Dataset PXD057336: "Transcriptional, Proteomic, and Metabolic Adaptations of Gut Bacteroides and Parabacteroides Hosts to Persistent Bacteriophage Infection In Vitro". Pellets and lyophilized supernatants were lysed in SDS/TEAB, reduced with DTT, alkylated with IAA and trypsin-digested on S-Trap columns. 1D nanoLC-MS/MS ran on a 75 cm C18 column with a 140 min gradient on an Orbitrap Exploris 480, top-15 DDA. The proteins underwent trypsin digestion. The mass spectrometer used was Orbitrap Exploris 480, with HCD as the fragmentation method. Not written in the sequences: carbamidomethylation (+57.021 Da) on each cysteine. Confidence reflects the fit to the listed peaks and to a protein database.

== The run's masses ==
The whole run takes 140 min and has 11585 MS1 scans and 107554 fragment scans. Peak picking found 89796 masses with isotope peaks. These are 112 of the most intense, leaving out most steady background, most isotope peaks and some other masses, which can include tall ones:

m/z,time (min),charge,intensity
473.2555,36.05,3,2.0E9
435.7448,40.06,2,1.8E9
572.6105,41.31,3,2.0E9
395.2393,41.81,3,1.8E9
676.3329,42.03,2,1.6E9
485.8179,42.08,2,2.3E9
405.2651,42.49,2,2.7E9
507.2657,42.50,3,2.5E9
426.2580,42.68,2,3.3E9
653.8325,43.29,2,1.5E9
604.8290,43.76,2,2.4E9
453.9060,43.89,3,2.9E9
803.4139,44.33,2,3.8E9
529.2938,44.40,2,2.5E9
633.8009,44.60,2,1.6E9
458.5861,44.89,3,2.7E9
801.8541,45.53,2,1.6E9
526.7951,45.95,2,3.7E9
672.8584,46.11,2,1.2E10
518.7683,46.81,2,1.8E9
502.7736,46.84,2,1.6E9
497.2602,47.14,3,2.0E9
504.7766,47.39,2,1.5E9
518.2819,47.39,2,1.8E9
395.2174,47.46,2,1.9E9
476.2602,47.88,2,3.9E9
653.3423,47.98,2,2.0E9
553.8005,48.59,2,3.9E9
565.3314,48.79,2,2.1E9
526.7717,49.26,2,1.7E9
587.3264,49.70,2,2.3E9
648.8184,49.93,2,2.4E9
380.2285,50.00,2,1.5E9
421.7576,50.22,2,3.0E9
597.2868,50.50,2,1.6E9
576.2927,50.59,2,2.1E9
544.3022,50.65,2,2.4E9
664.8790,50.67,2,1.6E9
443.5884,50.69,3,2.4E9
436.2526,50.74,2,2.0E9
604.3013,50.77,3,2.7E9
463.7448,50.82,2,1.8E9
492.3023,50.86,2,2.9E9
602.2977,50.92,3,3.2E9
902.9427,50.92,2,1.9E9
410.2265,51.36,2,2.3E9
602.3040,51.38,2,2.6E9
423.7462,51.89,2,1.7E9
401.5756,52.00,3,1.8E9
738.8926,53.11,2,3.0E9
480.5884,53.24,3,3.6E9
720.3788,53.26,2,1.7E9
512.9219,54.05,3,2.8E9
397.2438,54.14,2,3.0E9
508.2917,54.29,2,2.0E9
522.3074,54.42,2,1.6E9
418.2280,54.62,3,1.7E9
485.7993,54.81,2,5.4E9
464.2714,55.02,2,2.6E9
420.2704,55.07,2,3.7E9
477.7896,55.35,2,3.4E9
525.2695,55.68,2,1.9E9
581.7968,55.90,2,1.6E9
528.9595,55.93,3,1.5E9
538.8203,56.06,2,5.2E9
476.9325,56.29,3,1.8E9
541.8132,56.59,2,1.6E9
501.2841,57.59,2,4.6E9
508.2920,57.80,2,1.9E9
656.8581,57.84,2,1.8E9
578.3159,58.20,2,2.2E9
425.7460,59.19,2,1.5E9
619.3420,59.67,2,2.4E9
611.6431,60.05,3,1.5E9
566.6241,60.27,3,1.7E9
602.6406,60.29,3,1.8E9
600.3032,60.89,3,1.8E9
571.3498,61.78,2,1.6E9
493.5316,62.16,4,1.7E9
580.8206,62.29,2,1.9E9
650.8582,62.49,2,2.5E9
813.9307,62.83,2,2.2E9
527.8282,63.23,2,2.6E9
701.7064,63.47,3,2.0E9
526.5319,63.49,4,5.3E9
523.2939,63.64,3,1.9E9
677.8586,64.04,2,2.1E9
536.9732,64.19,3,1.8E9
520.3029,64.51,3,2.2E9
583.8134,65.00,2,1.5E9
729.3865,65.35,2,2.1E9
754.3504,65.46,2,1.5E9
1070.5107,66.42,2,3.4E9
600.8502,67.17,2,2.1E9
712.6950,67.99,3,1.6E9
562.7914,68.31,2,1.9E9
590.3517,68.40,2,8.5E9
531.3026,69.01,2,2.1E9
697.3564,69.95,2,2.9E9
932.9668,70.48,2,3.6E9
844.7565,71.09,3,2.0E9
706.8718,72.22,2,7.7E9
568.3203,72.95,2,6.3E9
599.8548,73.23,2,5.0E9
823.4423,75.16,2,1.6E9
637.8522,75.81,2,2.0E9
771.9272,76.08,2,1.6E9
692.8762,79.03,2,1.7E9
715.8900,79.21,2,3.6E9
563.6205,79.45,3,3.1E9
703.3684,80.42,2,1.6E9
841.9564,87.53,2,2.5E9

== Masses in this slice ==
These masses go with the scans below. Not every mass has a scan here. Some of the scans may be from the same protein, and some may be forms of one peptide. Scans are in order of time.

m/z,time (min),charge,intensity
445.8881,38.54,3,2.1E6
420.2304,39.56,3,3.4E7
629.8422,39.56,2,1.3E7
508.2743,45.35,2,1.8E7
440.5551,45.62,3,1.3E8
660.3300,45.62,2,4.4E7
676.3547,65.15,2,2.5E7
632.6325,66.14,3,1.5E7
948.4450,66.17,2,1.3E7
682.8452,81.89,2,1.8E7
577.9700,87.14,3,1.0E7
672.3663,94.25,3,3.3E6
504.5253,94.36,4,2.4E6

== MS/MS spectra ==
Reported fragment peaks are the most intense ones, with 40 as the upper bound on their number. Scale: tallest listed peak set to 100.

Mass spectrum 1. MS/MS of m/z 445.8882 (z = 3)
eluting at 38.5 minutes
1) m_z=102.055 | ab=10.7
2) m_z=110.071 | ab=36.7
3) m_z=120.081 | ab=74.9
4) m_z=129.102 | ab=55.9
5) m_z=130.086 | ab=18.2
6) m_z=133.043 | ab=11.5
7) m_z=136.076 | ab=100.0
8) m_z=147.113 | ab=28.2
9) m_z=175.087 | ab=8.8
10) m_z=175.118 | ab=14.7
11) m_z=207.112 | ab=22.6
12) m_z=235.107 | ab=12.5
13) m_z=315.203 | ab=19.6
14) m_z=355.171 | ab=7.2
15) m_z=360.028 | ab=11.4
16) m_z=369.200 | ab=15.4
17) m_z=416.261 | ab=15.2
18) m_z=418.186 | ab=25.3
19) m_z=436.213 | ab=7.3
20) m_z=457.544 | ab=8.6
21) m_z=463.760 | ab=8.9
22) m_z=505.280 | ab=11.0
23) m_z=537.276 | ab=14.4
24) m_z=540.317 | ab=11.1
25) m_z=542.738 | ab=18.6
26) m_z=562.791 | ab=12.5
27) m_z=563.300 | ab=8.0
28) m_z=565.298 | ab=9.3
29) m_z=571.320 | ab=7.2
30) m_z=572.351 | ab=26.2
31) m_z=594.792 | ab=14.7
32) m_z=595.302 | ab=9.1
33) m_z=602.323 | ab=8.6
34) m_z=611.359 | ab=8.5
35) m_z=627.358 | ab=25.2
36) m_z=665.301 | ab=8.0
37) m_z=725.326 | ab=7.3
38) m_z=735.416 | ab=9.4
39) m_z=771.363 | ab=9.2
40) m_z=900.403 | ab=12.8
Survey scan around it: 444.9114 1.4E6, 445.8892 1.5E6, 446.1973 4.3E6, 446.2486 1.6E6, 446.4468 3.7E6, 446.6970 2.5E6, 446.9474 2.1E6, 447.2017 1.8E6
Top hit: FDM(+15.99)GNKPNLQR
ID confidence: 99%
From: Glycoside hydrolase family 92 protein (DWZ95_12110, A0A415N8F5, Bacteroides intestinalis)
Peak identities: 120.081 = F immonium, 175.118 = y(1), 235.107 = a(2), 416.261 = y(3), 463.760 = y(8)^2, 505.280 = y(9)-CH4SO^2, 537.276 = y(9)^2, 562.791 = y(10)-CH4SO^2, 594.792 = y(10)^2, 627.358 = y(5)
Another precursor seems to contribute: KPGSIGACSYPAK [z=3] - 147.113 = y(1), 315.203 = y(3), 540.317 = b(6), 565.298 = y(5), 725.326 = y(6)

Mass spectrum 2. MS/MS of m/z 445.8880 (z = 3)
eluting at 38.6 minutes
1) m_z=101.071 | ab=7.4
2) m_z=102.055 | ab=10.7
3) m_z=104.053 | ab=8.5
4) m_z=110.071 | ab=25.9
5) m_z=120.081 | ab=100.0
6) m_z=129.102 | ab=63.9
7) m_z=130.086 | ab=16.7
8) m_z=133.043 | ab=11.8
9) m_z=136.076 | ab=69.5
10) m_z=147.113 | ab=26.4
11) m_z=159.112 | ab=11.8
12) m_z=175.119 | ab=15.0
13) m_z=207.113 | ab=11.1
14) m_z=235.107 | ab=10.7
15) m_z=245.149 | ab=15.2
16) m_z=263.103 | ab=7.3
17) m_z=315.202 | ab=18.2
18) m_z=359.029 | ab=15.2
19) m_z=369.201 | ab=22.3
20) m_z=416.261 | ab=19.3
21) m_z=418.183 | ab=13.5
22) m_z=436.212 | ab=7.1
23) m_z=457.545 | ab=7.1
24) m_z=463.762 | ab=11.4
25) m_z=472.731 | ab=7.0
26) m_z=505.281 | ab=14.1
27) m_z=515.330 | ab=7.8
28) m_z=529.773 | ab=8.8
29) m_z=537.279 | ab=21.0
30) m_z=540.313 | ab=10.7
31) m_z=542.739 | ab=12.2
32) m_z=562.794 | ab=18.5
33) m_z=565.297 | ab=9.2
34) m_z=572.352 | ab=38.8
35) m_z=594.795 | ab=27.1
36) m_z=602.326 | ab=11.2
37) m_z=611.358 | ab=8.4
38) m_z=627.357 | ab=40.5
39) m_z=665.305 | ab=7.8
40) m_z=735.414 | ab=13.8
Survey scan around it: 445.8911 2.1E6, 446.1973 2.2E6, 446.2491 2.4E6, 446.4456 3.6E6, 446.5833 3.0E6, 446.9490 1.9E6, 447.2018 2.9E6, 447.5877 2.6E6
The same precursor as scan 1 and at about the same time. Shared peaks include scan 1's y(1), y(3), y(5), y(8)^2, y(9)^2 and y(10)^2.
Top hit: FDM(+15.99)GNKPNLQR
ID confidence: 99%
From: Glycoside hydrolase family 92 protein (DWZ95_12110, A0A415N8F5, Bacteroides intestinalis)
Peak identities: 101.071 = Q immonium, 104.053 = M immonium, 120.081 = F immonium, 175.119 = y(1), 235.107 = a(2), 263.103 = b(2), 416.261 = y(3), 463.762 = y(8)^2, 505.281 = y(9)-CH4SO^2, 537.279 = y(9)^2, 562.794 = y(10)-CH4SO^2, 594.795 = y(10)^2, 627.357 = y(5)
Another precursor seems to contribute: RKTSEYGVQLR [z=3] - 515.330 = y(4), 572.352 = y(5), 602.326 = b(5), 735.414 = y(6)

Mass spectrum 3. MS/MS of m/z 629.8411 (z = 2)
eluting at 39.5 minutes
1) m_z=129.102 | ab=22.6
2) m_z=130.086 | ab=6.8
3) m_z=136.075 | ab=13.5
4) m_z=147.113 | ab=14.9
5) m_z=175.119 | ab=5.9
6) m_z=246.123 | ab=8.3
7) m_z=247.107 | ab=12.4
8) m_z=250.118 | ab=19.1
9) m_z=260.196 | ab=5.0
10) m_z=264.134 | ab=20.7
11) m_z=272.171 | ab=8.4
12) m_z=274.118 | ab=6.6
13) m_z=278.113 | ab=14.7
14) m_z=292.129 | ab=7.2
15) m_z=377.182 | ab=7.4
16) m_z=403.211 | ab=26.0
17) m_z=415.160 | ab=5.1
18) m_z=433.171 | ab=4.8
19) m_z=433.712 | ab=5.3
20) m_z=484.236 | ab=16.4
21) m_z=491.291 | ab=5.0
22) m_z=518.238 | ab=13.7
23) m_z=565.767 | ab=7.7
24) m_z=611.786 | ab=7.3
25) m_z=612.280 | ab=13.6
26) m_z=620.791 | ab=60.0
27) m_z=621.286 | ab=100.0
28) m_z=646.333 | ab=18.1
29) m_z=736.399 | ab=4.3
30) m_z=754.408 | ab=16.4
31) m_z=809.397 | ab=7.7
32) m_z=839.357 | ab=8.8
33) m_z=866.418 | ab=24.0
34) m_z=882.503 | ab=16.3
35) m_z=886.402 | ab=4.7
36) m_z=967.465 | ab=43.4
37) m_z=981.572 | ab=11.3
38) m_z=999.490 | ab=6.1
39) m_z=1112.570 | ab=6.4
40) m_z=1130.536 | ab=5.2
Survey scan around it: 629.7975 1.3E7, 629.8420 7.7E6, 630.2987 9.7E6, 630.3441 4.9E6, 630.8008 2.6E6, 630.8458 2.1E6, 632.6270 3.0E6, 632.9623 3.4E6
Top hit: NYVKHEDLLK
ID confidence: 99%
From: Glycoside hydrolase family 92 protein (DWZ95_12110, A0A415N8F5, Bacteroides intestinalis)
Peak identities: 129.102 = y(1)-H2O, 130.086 = y(1)-NH3, 136.075 = Y immonium, 147.113 = y(1), 250.118 = a(2), 260.196 = y(2), 278.113 = b(2), 377.182 = b(3), 491.291 = y(8)^2, 736.399 = y(6)-H2O, 754.408 = y(6), 882.503 = y(7), 886.402 = b(7), 981.572 = y(8), 999.490 = b(8), 1112.570 = b(9)
Another precursor seems to contribute: QYTGYKDMPR [z=2] - 175.119 = y(1), 272.171 = y(2), 292.129 = b(2), 403.211 = y(3), 518.238 = y(4), 646.333 = y(5), 809.397 = y(6), 866.418 = y(7), 967.465 = y(8), 1130.536 = y(9)

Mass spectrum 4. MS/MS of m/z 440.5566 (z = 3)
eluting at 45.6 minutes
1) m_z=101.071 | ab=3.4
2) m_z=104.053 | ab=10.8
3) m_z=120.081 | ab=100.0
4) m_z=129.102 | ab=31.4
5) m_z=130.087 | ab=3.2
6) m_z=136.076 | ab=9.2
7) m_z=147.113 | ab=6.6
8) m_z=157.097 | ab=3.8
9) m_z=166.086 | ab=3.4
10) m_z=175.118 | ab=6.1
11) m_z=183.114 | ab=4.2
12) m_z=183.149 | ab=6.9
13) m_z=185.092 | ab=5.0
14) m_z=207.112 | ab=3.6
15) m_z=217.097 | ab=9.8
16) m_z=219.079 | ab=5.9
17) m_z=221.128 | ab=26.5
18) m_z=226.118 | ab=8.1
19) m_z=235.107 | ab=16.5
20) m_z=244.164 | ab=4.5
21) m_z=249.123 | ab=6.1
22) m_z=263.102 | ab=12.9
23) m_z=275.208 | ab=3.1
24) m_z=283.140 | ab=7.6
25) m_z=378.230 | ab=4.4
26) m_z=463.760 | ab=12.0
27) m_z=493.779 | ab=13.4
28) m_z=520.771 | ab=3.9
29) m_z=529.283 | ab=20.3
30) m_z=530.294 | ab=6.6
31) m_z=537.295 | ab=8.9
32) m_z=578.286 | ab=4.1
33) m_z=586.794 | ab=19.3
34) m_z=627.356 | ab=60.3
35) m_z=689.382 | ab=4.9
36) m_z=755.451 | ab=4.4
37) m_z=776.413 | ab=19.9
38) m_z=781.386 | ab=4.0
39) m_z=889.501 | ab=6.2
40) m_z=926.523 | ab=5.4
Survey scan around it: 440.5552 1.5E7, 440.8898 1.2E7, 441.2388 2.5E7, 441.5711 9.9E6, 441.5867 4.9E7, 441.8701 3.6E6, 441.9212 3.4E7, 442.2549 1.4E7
Relative to scan 2, this peptide measures about 15.99 Da lighter. The peaks in common include scan 2's b(2), y(1), y(5) and y(8)^2. Shifted by that mass, divided by the ion's charge: scan 2's y(9)^2 to 529.283, y(10)^2 to 586.794.
Top hit: FDMGNKPNLQR
ID confidence: 99%
From: Glycoside hydrolase family 92 protein (DWZ95_12110, A0A415N8F5, Bacteroides intestinalis)
Peak identities: 101.071 = Q immonium, 104.053 = M immonium, 120.081 = F immonium, 175.118 = y(1), 235.107 = a(2), 263.102 = b(2), 378.230 = y(6)^2, 463.760 = y(8)^2, 520.771 = y(9)-NH3^2, 529.283 = y(9)^2, 578.286 = y(10)-NH3^2, 586.794 = y(10)^2, 627.356 = y(5), 755.451 = y(6), 926.523 = y(8)

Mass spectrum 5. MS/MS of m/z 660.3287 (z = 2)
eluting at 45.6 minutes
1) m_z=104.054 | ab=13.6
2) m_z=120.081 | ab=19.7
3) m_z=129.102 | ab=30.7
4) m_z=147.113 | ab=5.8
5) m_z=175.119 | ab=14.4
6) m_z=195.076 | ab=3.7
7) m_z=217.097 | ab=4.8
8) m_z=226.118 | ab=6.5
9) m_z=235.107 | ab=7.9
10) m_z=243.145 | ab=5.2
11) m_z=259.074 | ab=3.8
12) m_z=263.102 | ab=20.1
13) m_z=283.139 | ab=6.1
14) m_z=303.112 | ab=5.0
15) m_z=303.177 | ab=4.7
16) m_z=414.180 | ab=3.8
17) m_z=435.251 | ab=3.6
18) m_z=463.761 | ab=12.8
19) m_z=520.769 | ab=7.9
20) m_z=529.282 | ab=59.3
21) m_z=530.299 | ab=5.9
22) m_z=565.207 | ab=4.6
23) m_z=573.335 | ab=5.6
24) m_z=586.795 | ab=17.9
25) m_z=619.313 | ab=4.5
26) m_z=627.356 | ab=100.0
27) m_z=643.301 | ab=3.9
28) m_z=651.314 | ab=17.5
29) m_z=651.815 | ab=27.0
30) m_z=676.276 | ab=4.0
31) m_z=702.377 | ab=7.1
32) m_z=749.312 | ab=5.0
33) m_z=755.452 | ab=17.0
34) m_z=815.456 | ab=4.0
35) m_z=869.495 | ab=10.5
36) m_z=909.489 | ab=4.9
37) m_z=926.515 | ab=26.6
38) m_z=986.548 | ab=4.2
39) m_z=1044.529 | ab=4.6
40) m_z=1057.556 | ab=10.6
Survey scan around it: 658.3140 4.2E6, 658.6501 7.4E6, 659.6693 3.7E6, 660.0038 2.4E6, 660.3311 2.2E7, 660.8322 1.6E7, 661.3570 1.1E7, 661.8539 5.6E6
Same neutral mass as scan 4, in a different charge state and at about the same time. Shared peaks include scan 4's b(2), y(1), y(5), y(6), y(8), y(8)^2, y(9)^2 and y(10)^2.
Top hit: FDMGNKPNLQR
ID confidence: 99%
From: Glycoside hydrolase family 92 protein (DWZ95_12110, A0A415N8F5, Bacteroides intestinalis)
Peak identities: 104.054 = M immonium, 120.081 = F immonium, 175.119 = y(1), 235.107 = a(2), 243.145 = NK internal, 263.102 = b(2), 303.112 = MGN internal, 303.177 = y(2), 435.251 = y(7)^2, 463.761 = y(8)^2, 520.769 = y(9)-NH3^2, 529.282 = y(9)^2, 530.299 = y(4), 565.207 = b(5), 586.795 = y(10)^2, 627.356 = y(5), 651.815 = p-NH3^2, 676.276 = b(6)-NH3, 755.452 = y(6), 869.495 = y(7), 909.489 = y(8)-NH3, 926.515 = y(8), 1057.556 = y(9)
Another precursor seems to contribute: QM(+15.99)DNLEANLQK [z=2] - 147.113 = y(1), 573.335 = y(5), 702.377 = y(6), 815.456 = y(7), 1044.529 = y(9)

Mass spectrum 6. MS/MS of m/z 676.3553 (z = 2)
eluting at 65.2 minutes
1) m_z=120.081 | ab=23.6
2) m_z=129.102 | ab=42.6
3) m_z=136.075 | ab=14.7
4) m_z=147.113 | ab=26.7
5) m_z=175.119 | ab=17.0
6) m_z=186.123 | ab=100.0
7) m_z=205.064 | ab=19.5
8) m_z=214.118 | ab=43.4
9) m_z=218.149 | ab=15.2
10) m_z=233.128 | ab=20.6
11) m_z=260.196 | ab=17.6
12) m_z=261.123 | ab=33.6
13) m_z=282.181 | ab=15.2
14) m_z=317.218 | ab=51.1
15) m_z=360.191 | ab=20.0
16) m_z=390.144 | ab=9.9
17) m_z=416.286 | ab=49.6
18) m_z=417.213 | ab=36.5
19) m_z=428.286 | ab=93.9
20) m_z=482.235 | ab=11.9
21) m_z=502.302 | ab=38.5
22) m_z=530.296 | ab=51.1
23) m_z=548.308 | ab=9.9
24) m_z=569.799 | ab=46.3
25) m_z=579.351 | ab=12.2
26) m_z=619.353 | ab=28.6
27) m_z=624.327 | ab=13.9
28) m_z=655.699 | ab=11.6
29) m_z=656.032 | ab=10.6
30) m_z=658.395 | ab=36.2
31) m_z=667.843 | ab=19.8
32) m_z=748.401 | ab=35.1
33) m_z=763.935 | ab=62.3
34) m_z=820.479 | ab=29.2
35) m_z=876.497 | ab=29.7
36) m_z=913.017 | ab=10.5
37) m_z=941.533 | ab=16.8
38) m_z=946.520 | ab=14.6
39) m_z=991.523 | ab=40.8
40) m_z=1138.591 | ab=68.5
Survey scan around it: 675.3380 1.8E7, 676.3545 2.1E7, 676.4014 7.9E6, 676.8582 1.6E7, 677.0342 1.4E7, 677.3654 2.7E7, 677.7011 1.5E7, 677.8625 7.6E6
Top hit: NVFDKESLLMR
ID confidence: 99%
From: Glycoside hydrolase family 92 protein (DWZ95_12110, A0A415N8F5, Bacteroides intestinalis)
Peak identities: 120.081 = F immonium, 175.119 = y(1), 186.123 = a(2), 214.118 = b(2), 569.799 = y(9)^2, 619.353 = y(5), 667.843 = p-NH3^2, 748.401 = y(6), 876.497 = y(7), 991.523 = y(8), 1138.591 = y(9)

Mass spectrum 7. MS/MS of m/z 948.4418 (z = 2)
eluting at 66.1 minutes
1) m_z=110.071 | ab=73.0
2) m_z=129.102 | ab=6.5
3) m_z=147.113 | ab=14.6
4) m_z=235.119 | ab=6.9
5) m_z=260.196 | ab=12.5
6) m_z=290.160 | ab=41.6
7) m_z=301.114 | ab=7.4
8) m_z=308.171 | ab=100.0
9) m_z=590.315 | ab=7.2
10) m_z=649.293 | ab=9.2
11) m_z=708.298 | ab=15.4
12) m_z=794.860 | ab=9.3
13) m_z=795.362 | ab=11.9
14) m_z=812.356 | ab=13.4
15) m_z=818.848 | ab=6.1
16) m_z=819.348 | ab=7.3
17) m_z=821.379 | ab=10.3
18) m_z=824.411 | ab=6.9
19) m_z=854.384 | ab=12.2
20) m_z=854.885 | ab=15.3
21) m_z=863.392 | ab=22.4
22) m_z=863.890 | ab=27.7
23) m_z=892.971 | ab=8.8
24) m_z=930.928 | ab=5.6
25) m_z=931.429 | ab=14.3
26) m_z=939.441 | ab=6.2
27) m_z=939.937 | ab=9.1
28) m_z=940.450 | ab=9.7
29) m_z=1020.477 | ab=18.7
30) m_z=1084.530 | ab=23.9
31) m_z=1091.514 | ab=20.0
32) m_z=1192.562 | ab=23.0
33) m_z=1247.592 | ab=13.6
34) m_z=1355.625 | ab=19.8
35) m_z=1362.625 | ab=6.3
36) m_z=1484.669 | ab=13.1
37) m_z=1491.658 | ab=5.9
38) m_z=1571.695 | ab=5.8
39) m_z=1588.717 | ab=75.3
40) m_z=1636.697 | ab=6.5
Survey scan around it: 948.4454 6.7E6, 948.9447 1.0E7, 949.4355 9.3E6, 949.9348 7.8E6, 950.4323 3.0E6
Top hit: GIHPEDYPYSFSNEIK
ID confidence: 99%
From: Glycoside hydrolase family 92 protein (DWZ95_12110, A0A415N8F5, Bacteroides intestinalis)
Peak identities: 110.071 = H immonium, 129.102 = y(1)-H2O, 147.113 = y(1), 235.119 = HP internal, 260.196 = y(2), 290.160 = b(3)-H2O, 308.171 = b(3), 590.315 = y(5), 649.293 = b(6), 794.860 = y(13)^2, 795.362 = y(13)^2 iso1, 812.356 = b(7), 818.848 = b(14)^2, 819.348 = b(14)^2 iso1, 824.411 = y(7), 854.384 = y(14)-H2O^2, 854.885 = y(14)-H2O^2 iso1, 863.392 = y(14)^2, 863.890 = y(14)^2 iso1, 939.441 = p-H2O^2, 939.937 = p-NH3^2, 1084.530 = y(9), 1247.592 = y(10), 1362.625 = y(11), 1491.658 = y(12), 1571.695 = y(13)-NH3, 1588.717 = y(13), 1636.697 = b(14)

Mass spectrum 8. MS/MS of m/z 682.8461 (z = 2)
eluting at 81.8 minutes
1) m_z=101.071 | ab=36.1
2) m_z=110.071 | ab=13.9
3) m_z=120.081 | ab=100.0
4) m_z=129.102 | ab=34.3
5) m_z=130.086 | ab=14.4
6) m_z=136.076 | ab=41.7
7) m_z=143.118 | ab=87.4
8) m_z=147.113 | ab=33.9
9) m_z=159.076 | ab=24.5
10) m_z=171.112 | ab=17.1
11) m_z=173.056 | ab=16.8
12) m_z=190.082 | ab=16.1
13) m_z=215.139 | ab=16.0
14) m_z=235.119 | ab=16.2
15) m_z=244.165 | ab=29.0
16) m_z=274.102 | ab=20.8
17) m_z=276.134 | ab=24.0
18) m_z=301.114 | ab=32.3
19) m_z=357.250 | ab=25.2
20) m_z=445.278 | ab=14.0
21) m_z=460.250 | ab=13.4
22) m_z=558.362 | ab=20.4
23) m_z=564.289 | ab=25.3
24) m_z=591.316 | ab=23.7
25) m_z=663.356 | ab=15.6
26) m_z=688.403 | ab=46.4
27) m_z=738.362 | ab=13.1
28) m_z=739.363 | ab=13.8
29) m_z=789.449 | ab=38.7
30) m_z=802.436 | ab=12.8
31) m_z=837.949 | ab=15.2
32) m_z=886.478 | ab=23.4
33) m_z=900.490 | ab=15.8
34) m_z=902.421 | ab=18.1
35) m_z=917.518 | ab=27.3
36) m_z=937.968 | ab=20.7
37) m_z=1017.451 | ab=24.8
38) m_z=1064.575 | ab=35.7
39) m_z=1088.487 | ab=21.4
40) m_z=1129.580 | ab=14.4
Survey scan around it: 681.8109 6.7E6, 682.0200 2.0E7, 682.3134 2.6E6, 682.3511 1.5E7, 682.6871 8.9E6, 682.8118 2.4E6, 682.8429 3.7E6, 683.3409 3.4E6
Top hit: DGQFQTPFSPLK
ID confidence: 99%
From: Glycoside hydrolase family 92 protein (DWZ95_12110, A0A415N8F5, Bacteroides intestinalis)
Peak identities: 101.071 = Q immonium, 120.081 = F immonium, 129.102 = y(1)-H2O, 130.086 = y(1)-NH3, 147.113 = y(1), 173.056 = b(2), 301.114 = b(3), 357.250 = y(3), 688.403 = y(6), 789.449 = y(7), 1064.575 = y(9)

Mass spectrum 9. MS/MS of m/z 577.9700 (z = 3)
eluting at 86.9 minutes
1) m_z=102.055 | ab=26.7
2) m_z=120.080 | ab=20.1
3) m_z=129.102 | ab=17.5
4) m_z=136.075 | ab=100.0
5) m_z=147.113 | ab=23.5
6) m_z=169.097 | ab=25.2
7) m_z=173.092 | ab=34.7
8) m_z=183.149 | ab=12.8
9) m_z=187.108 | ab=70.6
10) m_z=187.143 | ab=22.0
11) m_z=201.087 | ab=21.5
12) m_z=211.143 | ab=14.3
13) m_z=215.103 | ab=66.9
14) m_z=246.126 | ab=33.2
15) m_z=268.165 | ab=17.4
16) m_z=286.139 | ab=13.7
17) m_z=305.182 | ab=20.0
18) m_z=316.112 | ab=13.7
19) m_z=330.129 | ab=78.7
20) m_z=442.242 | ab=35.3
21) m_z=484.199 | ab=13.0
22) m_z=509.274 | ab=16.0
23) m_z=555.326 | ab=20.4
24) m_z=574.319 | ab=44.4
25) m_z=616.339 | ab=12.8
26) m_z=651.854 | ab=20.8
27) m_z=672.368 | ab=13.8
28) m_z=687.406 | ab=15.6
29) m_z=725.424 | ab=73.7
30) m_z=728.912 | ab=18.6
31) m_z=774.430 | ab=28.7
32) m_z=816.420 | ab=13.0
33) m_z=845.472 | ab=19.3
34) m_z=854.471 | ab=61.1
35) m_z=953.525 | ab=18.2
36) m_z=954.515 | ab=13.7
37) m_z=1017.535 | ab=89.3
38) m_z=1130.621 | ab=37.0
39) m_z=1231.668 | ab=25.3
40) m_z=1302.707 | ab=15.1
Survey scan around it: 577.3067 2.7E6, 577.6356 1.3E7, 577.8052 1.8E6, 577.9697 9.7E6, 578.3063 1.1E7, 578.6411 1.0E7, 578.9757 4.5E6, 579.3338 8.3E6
Top hit: VDDVATLYEGLIHGTK isolated at M+1
ID confidence: 99%
From: Glycoside hydrolase family 92 protein (DWZ95_12110, A0A415N8F5, Bacteroides intestinalis)
Peak identities: 102.055 = E immonium, 129.102 = y(1)-H2O, 136.075 = Y immonium, 147.113 = y(1), 173.092 = AT internal, 187.108 = a(2), 215.103 = b(2), 286.139 = DVA internal, 305.182 = y(3), 330.129 = b(3), 442.242 = y(4), 509.274 = y(9)^2, 555.326 = y(5), 616.339 = y(11)^2, 651.854 = y(12)^2, 725.424 = y(7), 816.420 = y(15)^2, 854.471 = y(8), 1017.535 = y(9), 1130.621 = y(10), 1231.668 = y(11), 1302.707 = y(12)

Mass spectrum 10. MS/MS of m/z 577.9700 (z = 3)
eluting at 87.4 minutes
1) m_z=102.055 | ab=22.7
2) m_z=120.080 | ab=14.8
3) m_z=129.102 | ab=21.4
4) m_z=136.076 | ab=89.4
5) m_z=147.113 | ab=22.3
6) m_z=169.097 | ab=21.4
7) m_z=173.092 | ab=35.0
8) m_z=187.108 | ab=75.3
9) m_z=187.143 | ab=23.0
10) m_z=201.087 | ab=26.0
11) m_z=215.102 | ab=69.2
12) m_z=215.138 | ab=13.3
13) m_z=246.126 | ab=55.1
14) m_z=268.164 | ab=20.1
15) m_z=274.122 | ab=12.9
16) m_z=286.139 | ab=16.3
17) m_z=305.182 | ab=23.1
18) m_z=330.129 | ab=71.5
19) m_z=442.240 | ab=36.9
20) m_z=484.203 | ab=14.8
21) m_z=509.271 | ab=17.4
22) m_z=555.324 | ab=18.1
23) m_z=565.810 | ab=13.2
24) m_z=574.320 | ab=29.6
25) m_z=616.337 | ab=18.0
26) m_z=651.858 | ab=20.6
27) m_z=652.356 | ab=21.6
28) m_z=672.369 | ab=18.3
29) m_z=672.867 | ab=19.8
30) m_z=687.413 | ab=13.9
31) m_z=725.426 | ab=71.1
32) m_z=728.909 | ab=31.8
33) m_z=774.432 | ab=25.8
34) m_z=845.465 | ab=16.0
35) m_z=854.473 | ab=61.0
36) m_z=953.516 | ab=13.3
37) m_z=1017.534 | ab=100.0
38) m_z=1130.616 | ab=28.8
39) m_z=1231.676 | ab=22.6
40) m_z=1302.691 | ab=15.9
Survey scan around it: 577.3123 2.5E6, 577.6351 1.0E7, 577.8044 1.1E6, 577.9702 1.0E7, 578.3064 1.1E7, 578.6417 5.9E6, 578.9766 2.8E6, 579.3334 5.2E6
Top hit: VDDVATLYEGLIHGTK isolated at M+1
ID confidence: 99%
From: Glycoside hydrolase family 92 protein (DWZ95_12110, A0A415N8F5, Bacteroides intestinalis)
Peak identities: 102.055 = E immonium, 129.102 = y(1)-H2O, 136.076 = Y immonium, 147.113 = y(1), 173.092 = AT internal, 187.108 = a(2), 187.143 = TL-CO internal, 215.102 = b(2), 215.138 = TL internal, 286.139 = DVA internal, 305.182 = y(3), 330.129 = b(3), 442.240 = y(4), 509.271 = y(9)^2, 555.324 = y(5), 565.810 = y(10)^2, 616.337 = y(11)^2, 651.858 = y(12)^2, 652.356 = y(12)^2 iso1, 725.426 = y(7), 854.473 = y(8), 1017.534 = y(9), 1130.616 = y(10), 1231.676 = y(11)

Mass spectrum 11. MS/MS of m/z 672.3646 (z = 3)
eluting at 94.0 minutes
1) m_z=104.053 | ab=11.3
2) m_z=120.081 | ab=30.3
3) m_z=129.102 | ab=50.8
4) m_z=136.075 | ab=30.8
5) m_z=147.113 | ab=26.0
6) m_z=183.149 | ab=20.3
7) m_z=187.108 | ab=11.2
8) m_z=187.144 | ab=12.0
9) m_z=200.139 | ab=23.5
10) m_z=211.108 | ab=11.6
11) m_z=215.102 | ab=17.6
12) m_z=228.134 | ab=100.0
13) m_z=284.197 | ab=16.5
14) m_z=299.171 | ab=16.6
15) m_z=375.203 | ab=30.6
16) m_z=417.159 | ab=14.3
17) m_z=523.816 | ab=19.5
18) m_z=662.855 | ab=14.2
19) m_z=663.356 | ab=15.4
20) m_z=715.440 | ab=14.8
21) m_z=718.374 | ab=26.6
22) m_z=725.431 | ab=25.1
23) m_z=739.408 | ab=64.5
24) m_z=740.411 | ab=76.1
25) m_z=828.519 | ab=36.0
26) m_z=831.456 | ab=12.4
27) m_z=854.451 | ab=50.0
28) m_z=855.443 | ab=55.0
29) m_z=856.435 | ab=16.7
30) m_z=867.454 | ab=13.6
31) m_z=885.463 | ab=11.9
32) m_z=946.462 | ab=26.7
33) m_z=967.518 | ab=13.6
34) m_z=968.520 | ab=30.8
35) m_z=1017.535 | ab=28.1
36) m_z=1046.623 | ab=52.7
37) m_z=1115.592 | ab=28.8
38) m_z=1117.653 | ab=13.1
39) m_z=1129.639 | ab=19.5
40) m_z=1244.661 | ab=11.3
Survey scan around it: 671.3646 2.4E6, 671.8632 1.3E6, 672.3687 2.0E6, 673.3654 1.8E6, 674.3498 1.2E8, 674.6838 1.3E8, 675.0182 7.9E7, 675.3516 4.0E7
Top hit: GVKVDDVATLYEGLIHGTK
ID confidence: 60%
Other possibilities: anything else (40%)
From: Glycoside hydrolase family 92 protein (DWZ95_12110, A0A415N8F5, Bacteroides intestinalis), if the peptide is right
Peak identities: 129.102 = a(2), 136.075 = Y immonium, 147.113 = y(1), 725.431 = y(7), 867.454 = b(9)-H2O, 885.463 = b(9), 1017.535 = y(9)

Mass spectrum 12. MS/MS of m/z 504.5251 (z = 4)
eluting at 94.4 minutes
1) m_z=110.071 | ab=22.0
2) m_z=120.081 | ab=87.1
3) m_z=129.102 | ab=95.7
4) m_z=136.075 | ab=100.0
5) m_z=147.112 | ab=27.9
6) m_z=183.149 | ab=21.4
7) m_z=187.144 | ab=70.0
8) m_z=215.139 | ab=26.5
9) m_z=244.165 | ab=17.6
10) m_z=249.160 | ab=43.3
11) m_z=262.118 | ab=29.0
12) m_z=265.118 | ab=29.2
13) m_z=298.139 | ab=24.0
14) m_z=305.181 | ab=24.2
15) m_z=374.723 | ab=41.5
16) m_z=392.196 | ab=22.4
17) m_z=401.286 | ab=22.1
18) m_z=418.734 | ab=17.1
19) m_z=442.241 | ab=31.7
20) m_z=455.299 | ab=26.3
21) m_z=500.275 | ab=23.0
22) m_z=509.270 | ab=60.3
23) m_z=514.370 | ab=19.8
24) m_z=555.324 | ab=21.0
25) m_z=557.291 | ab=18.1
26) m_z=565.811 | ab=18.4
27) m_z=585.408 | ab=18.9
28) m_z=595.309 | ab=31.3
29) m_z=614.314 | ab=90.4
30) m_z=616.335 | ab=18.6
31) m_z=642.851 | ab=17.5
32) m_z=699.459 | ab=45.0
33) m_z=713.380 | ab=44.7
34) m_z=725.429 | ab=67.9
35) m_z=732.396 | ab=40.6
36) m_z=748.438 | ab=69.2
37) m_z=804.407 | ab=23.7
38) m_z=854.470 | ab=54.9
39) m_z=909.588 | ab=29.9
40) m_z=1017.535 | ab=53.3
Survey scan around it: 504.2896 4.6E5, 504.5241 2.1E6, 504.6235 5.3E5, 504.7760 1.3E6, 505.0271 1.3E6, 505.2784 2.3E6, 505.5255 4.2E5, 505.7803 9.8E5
Top hit: GVKVDDVATLYEGLIHGTK
ID confidence: 99%
From: Glycoside hydrolase family 92 protein (DWZ95_12110, A0A415N8F5, Bacteroides intestinalis)
Peak identities: 110.071 = H immonium, 129.102 = a(2), 136.075 = Y immonium, 147.112 = y(1), 187.144 = TL-CO internal, 215.139 = TL internal, 305.181 = y(3), 418.734 = y(8)-H2O^2, 442.241 = y(4), 509.270 = y(9)^2, 555.324 = y(5), 565.811 = y(10)^2, 614.314 = b(6), 616.335 = y(11)^2, 642.851 = y(12)-H2O^2, 713.380 = b(7), 725.429 = y(7), 854.470 = y(8), 1017.535 = y(9)
Another precursor seems to contribute: DTVASGAPINAILLR [z=3] - 401.286 = y(3), 514.370 = y(4), 585.408 = y(5), 909.588 = y(8)

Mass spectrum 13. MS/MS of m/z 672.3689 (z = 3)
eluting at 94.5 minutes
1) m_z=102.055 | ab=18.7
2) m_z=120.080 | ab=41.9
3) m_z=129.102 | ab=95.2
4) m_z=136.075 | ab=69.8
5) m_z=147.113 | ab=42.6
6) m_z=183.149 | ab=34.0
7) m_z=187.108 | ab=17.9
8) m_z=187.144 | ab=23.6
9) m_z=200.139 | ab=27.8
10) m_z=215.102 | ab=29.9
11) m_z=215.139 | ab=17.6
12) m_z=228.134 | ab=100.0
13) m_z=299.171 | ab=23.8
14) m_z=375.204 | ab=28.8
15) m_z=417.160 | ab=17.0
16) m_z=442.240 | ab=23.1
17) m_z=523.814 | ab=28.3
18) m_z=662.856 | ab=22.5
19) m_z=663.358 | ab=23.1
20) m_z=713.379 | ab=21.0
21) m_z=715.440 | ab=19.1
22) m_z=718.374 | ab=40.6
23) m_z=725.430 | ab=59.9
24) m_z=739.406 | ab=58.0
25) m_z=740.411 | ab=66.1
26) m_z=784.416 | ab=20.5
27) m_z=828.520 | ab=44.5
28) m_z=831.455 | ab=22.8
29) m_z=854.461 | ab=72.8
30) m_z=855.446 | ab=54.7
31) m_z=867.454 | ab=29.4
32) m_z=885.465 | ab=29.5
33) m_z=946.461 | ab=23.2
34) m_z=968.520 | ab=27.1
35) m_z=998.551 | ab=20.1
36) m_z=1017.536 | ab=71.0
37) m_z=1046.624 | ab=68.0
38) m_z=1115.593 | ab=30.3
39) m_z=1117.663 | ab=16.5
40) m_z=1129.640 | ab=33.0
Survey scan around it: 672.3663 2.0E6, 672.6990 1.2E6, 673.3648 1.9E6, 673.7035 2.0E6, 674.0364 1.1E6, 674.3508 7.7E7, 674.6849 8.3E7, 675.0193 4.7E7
Same neutral mass as scan 12, at another charge and at about the same time. Shared peaks include that scan's b(7), y(1), y(4), y(7) and y(9).
Top hit: GVKVDDVATLYEGLIHGTK
ID confidence: 90%
From: Glycoside hydrolase family 92 protein (DWZ95_12110, A0A415N8F5, Bacteroides intestinalis)
Peak identities: 102.055 = E immonium, 129.102 = a(2), 136.075 = Y immonium, 147.113 = y(1), 442.240 = y(4), 713.379 = b(7), 725.430 = y(7), 784.416 = b(8), 867.454 = b(9)-H2O, 885.465 = b(9), 998.551 = b(10), 1017.536 = y(9)

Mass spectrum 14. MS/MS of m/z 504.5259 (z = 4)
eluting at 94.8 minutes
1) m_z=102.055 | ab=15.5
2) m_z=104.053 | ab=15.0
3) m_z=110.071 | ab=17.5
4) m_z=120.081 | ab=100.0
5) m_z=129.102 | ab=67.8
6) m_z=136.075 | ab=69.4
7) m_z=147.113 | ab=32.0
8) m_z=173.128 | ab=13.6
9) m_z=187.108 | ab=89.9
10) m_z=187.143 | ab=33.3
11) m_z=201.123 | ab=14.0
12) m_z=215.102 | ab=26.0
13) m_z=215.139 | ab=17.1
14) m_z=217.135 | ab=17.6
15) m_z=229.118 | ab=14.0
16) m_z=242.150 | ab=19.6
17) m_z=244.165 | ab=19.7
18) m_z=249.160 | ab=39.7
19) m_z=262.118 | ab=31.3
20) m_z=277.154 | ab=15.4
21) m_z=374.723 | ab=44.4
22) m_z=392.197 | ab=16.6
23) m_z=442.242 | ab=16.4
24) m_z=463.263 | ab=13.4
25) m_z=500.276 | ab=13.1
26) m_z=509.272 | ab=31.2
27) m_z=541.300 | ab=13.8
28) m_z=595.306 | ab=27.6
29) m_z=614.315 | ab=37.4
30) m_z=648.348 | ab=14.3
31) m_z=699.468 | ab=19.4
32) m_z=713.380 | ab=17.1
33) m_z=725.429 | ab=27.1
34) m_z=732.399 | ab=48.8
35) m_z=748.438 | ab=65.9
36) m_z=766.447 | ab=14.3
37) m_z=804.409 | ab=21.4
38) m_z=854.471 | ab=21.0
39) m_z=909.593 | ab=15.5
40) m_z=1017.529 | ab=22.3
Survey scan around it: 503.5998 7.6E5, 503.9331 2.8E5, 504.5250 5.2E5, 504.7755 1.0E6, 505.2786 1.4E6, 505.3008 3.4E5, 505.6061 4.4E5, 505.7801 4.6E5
Same precursor as scan 12 and at about the same time. Shared peaks include scan 12's b(6), b(7), y(1), y(4), y(7), y(8), y(9) and y(9)^2.
Top hit: GVKVDDVATLYEGLIHGTK
ID confidence: 90%
From: Glycoside hydrolase family 92 protein (DWZ95_12110, A0A415N8F5, Bacteroides intestinalis)
Peak identities: 102.055 = E immonium, 110.071 = H immonium, 129.102 = a(2), 136.075 = Y immonium, 147.113 = y(1), 442.242 = y(4), 509.272 = y(9)^2, 614.315 = b(6), 713.380 = b(7), 725.429 = y(7), 854.471 = y(8), 1017.529 = y(9)

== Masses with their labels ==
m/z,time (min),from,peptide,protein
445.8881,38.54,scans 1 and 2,FDM(+15.99)GNKPNLQR,Glycoside hydrolase family 92 protein (A0A415N8F5)
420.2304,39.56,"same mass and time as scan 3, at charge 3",NYVKHEDLLK,Glycoside hydrolase family 92 protein (A0A415N8F5)
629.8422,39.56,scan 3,NYVKHEDLLK,Glycoside hydrolase family 92 protein (A0A415N8F5)
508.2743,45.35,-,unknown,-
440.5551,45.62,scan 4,FDMGNKPNLQR,Glycoside hydrolase family 92 protein (A0A415N8F5)
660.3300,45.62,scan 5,FDMGNKPNLQR,Glycoside hydrolase family 92 protein (A0A415N8F5)
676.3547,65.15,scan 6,NVFDKESLLMR,Glycoside hydrolase family 92 protein (A0A415N8F5)
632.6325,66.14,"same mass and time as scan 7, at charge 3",GIHPEDYPYSFSNEIK,Glycoside hydrolase family 92 protein (A0A415N8F5)
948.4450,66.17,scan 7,GIHPEDYPYSFSNEIK,Glycoside hydrolase family 92 protein (A0A415N8F5)
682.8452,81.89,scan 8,DGQFQTPFSPLK,Glycoside hydrolase family 92 protein (A0A415N8F5)
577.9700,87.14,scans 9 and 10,VDDVATLYEGLIHGTK isolated at M+1,Glycoside hydrolase family 92 protein (A0A415N8F5)
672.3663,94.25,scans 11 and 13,GVKVDDVATLYEGLIHGTK,Glycoside hydrolase family 92 protein (A0A415N8F5)
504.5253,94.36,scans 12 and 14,GVKVDDVATLYEGLIHGTK,Glycoside hydrolase family 92 protein (A0A415N8F5)

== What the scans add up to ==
- Scans 1, 2, 3, 4, 5, 6, 7, 8, 9, 10, 12, 13 and 14: 7 peptides of Glycoside hydrolase family 92 protein (DWZ95_12110, A0A415N8F5, Bacteroides intestinalis). These scans cover residues 410-428, 500-510, 515-526, 716-725 and 731-757 of its 759 residues. Scan 11 may belong here too.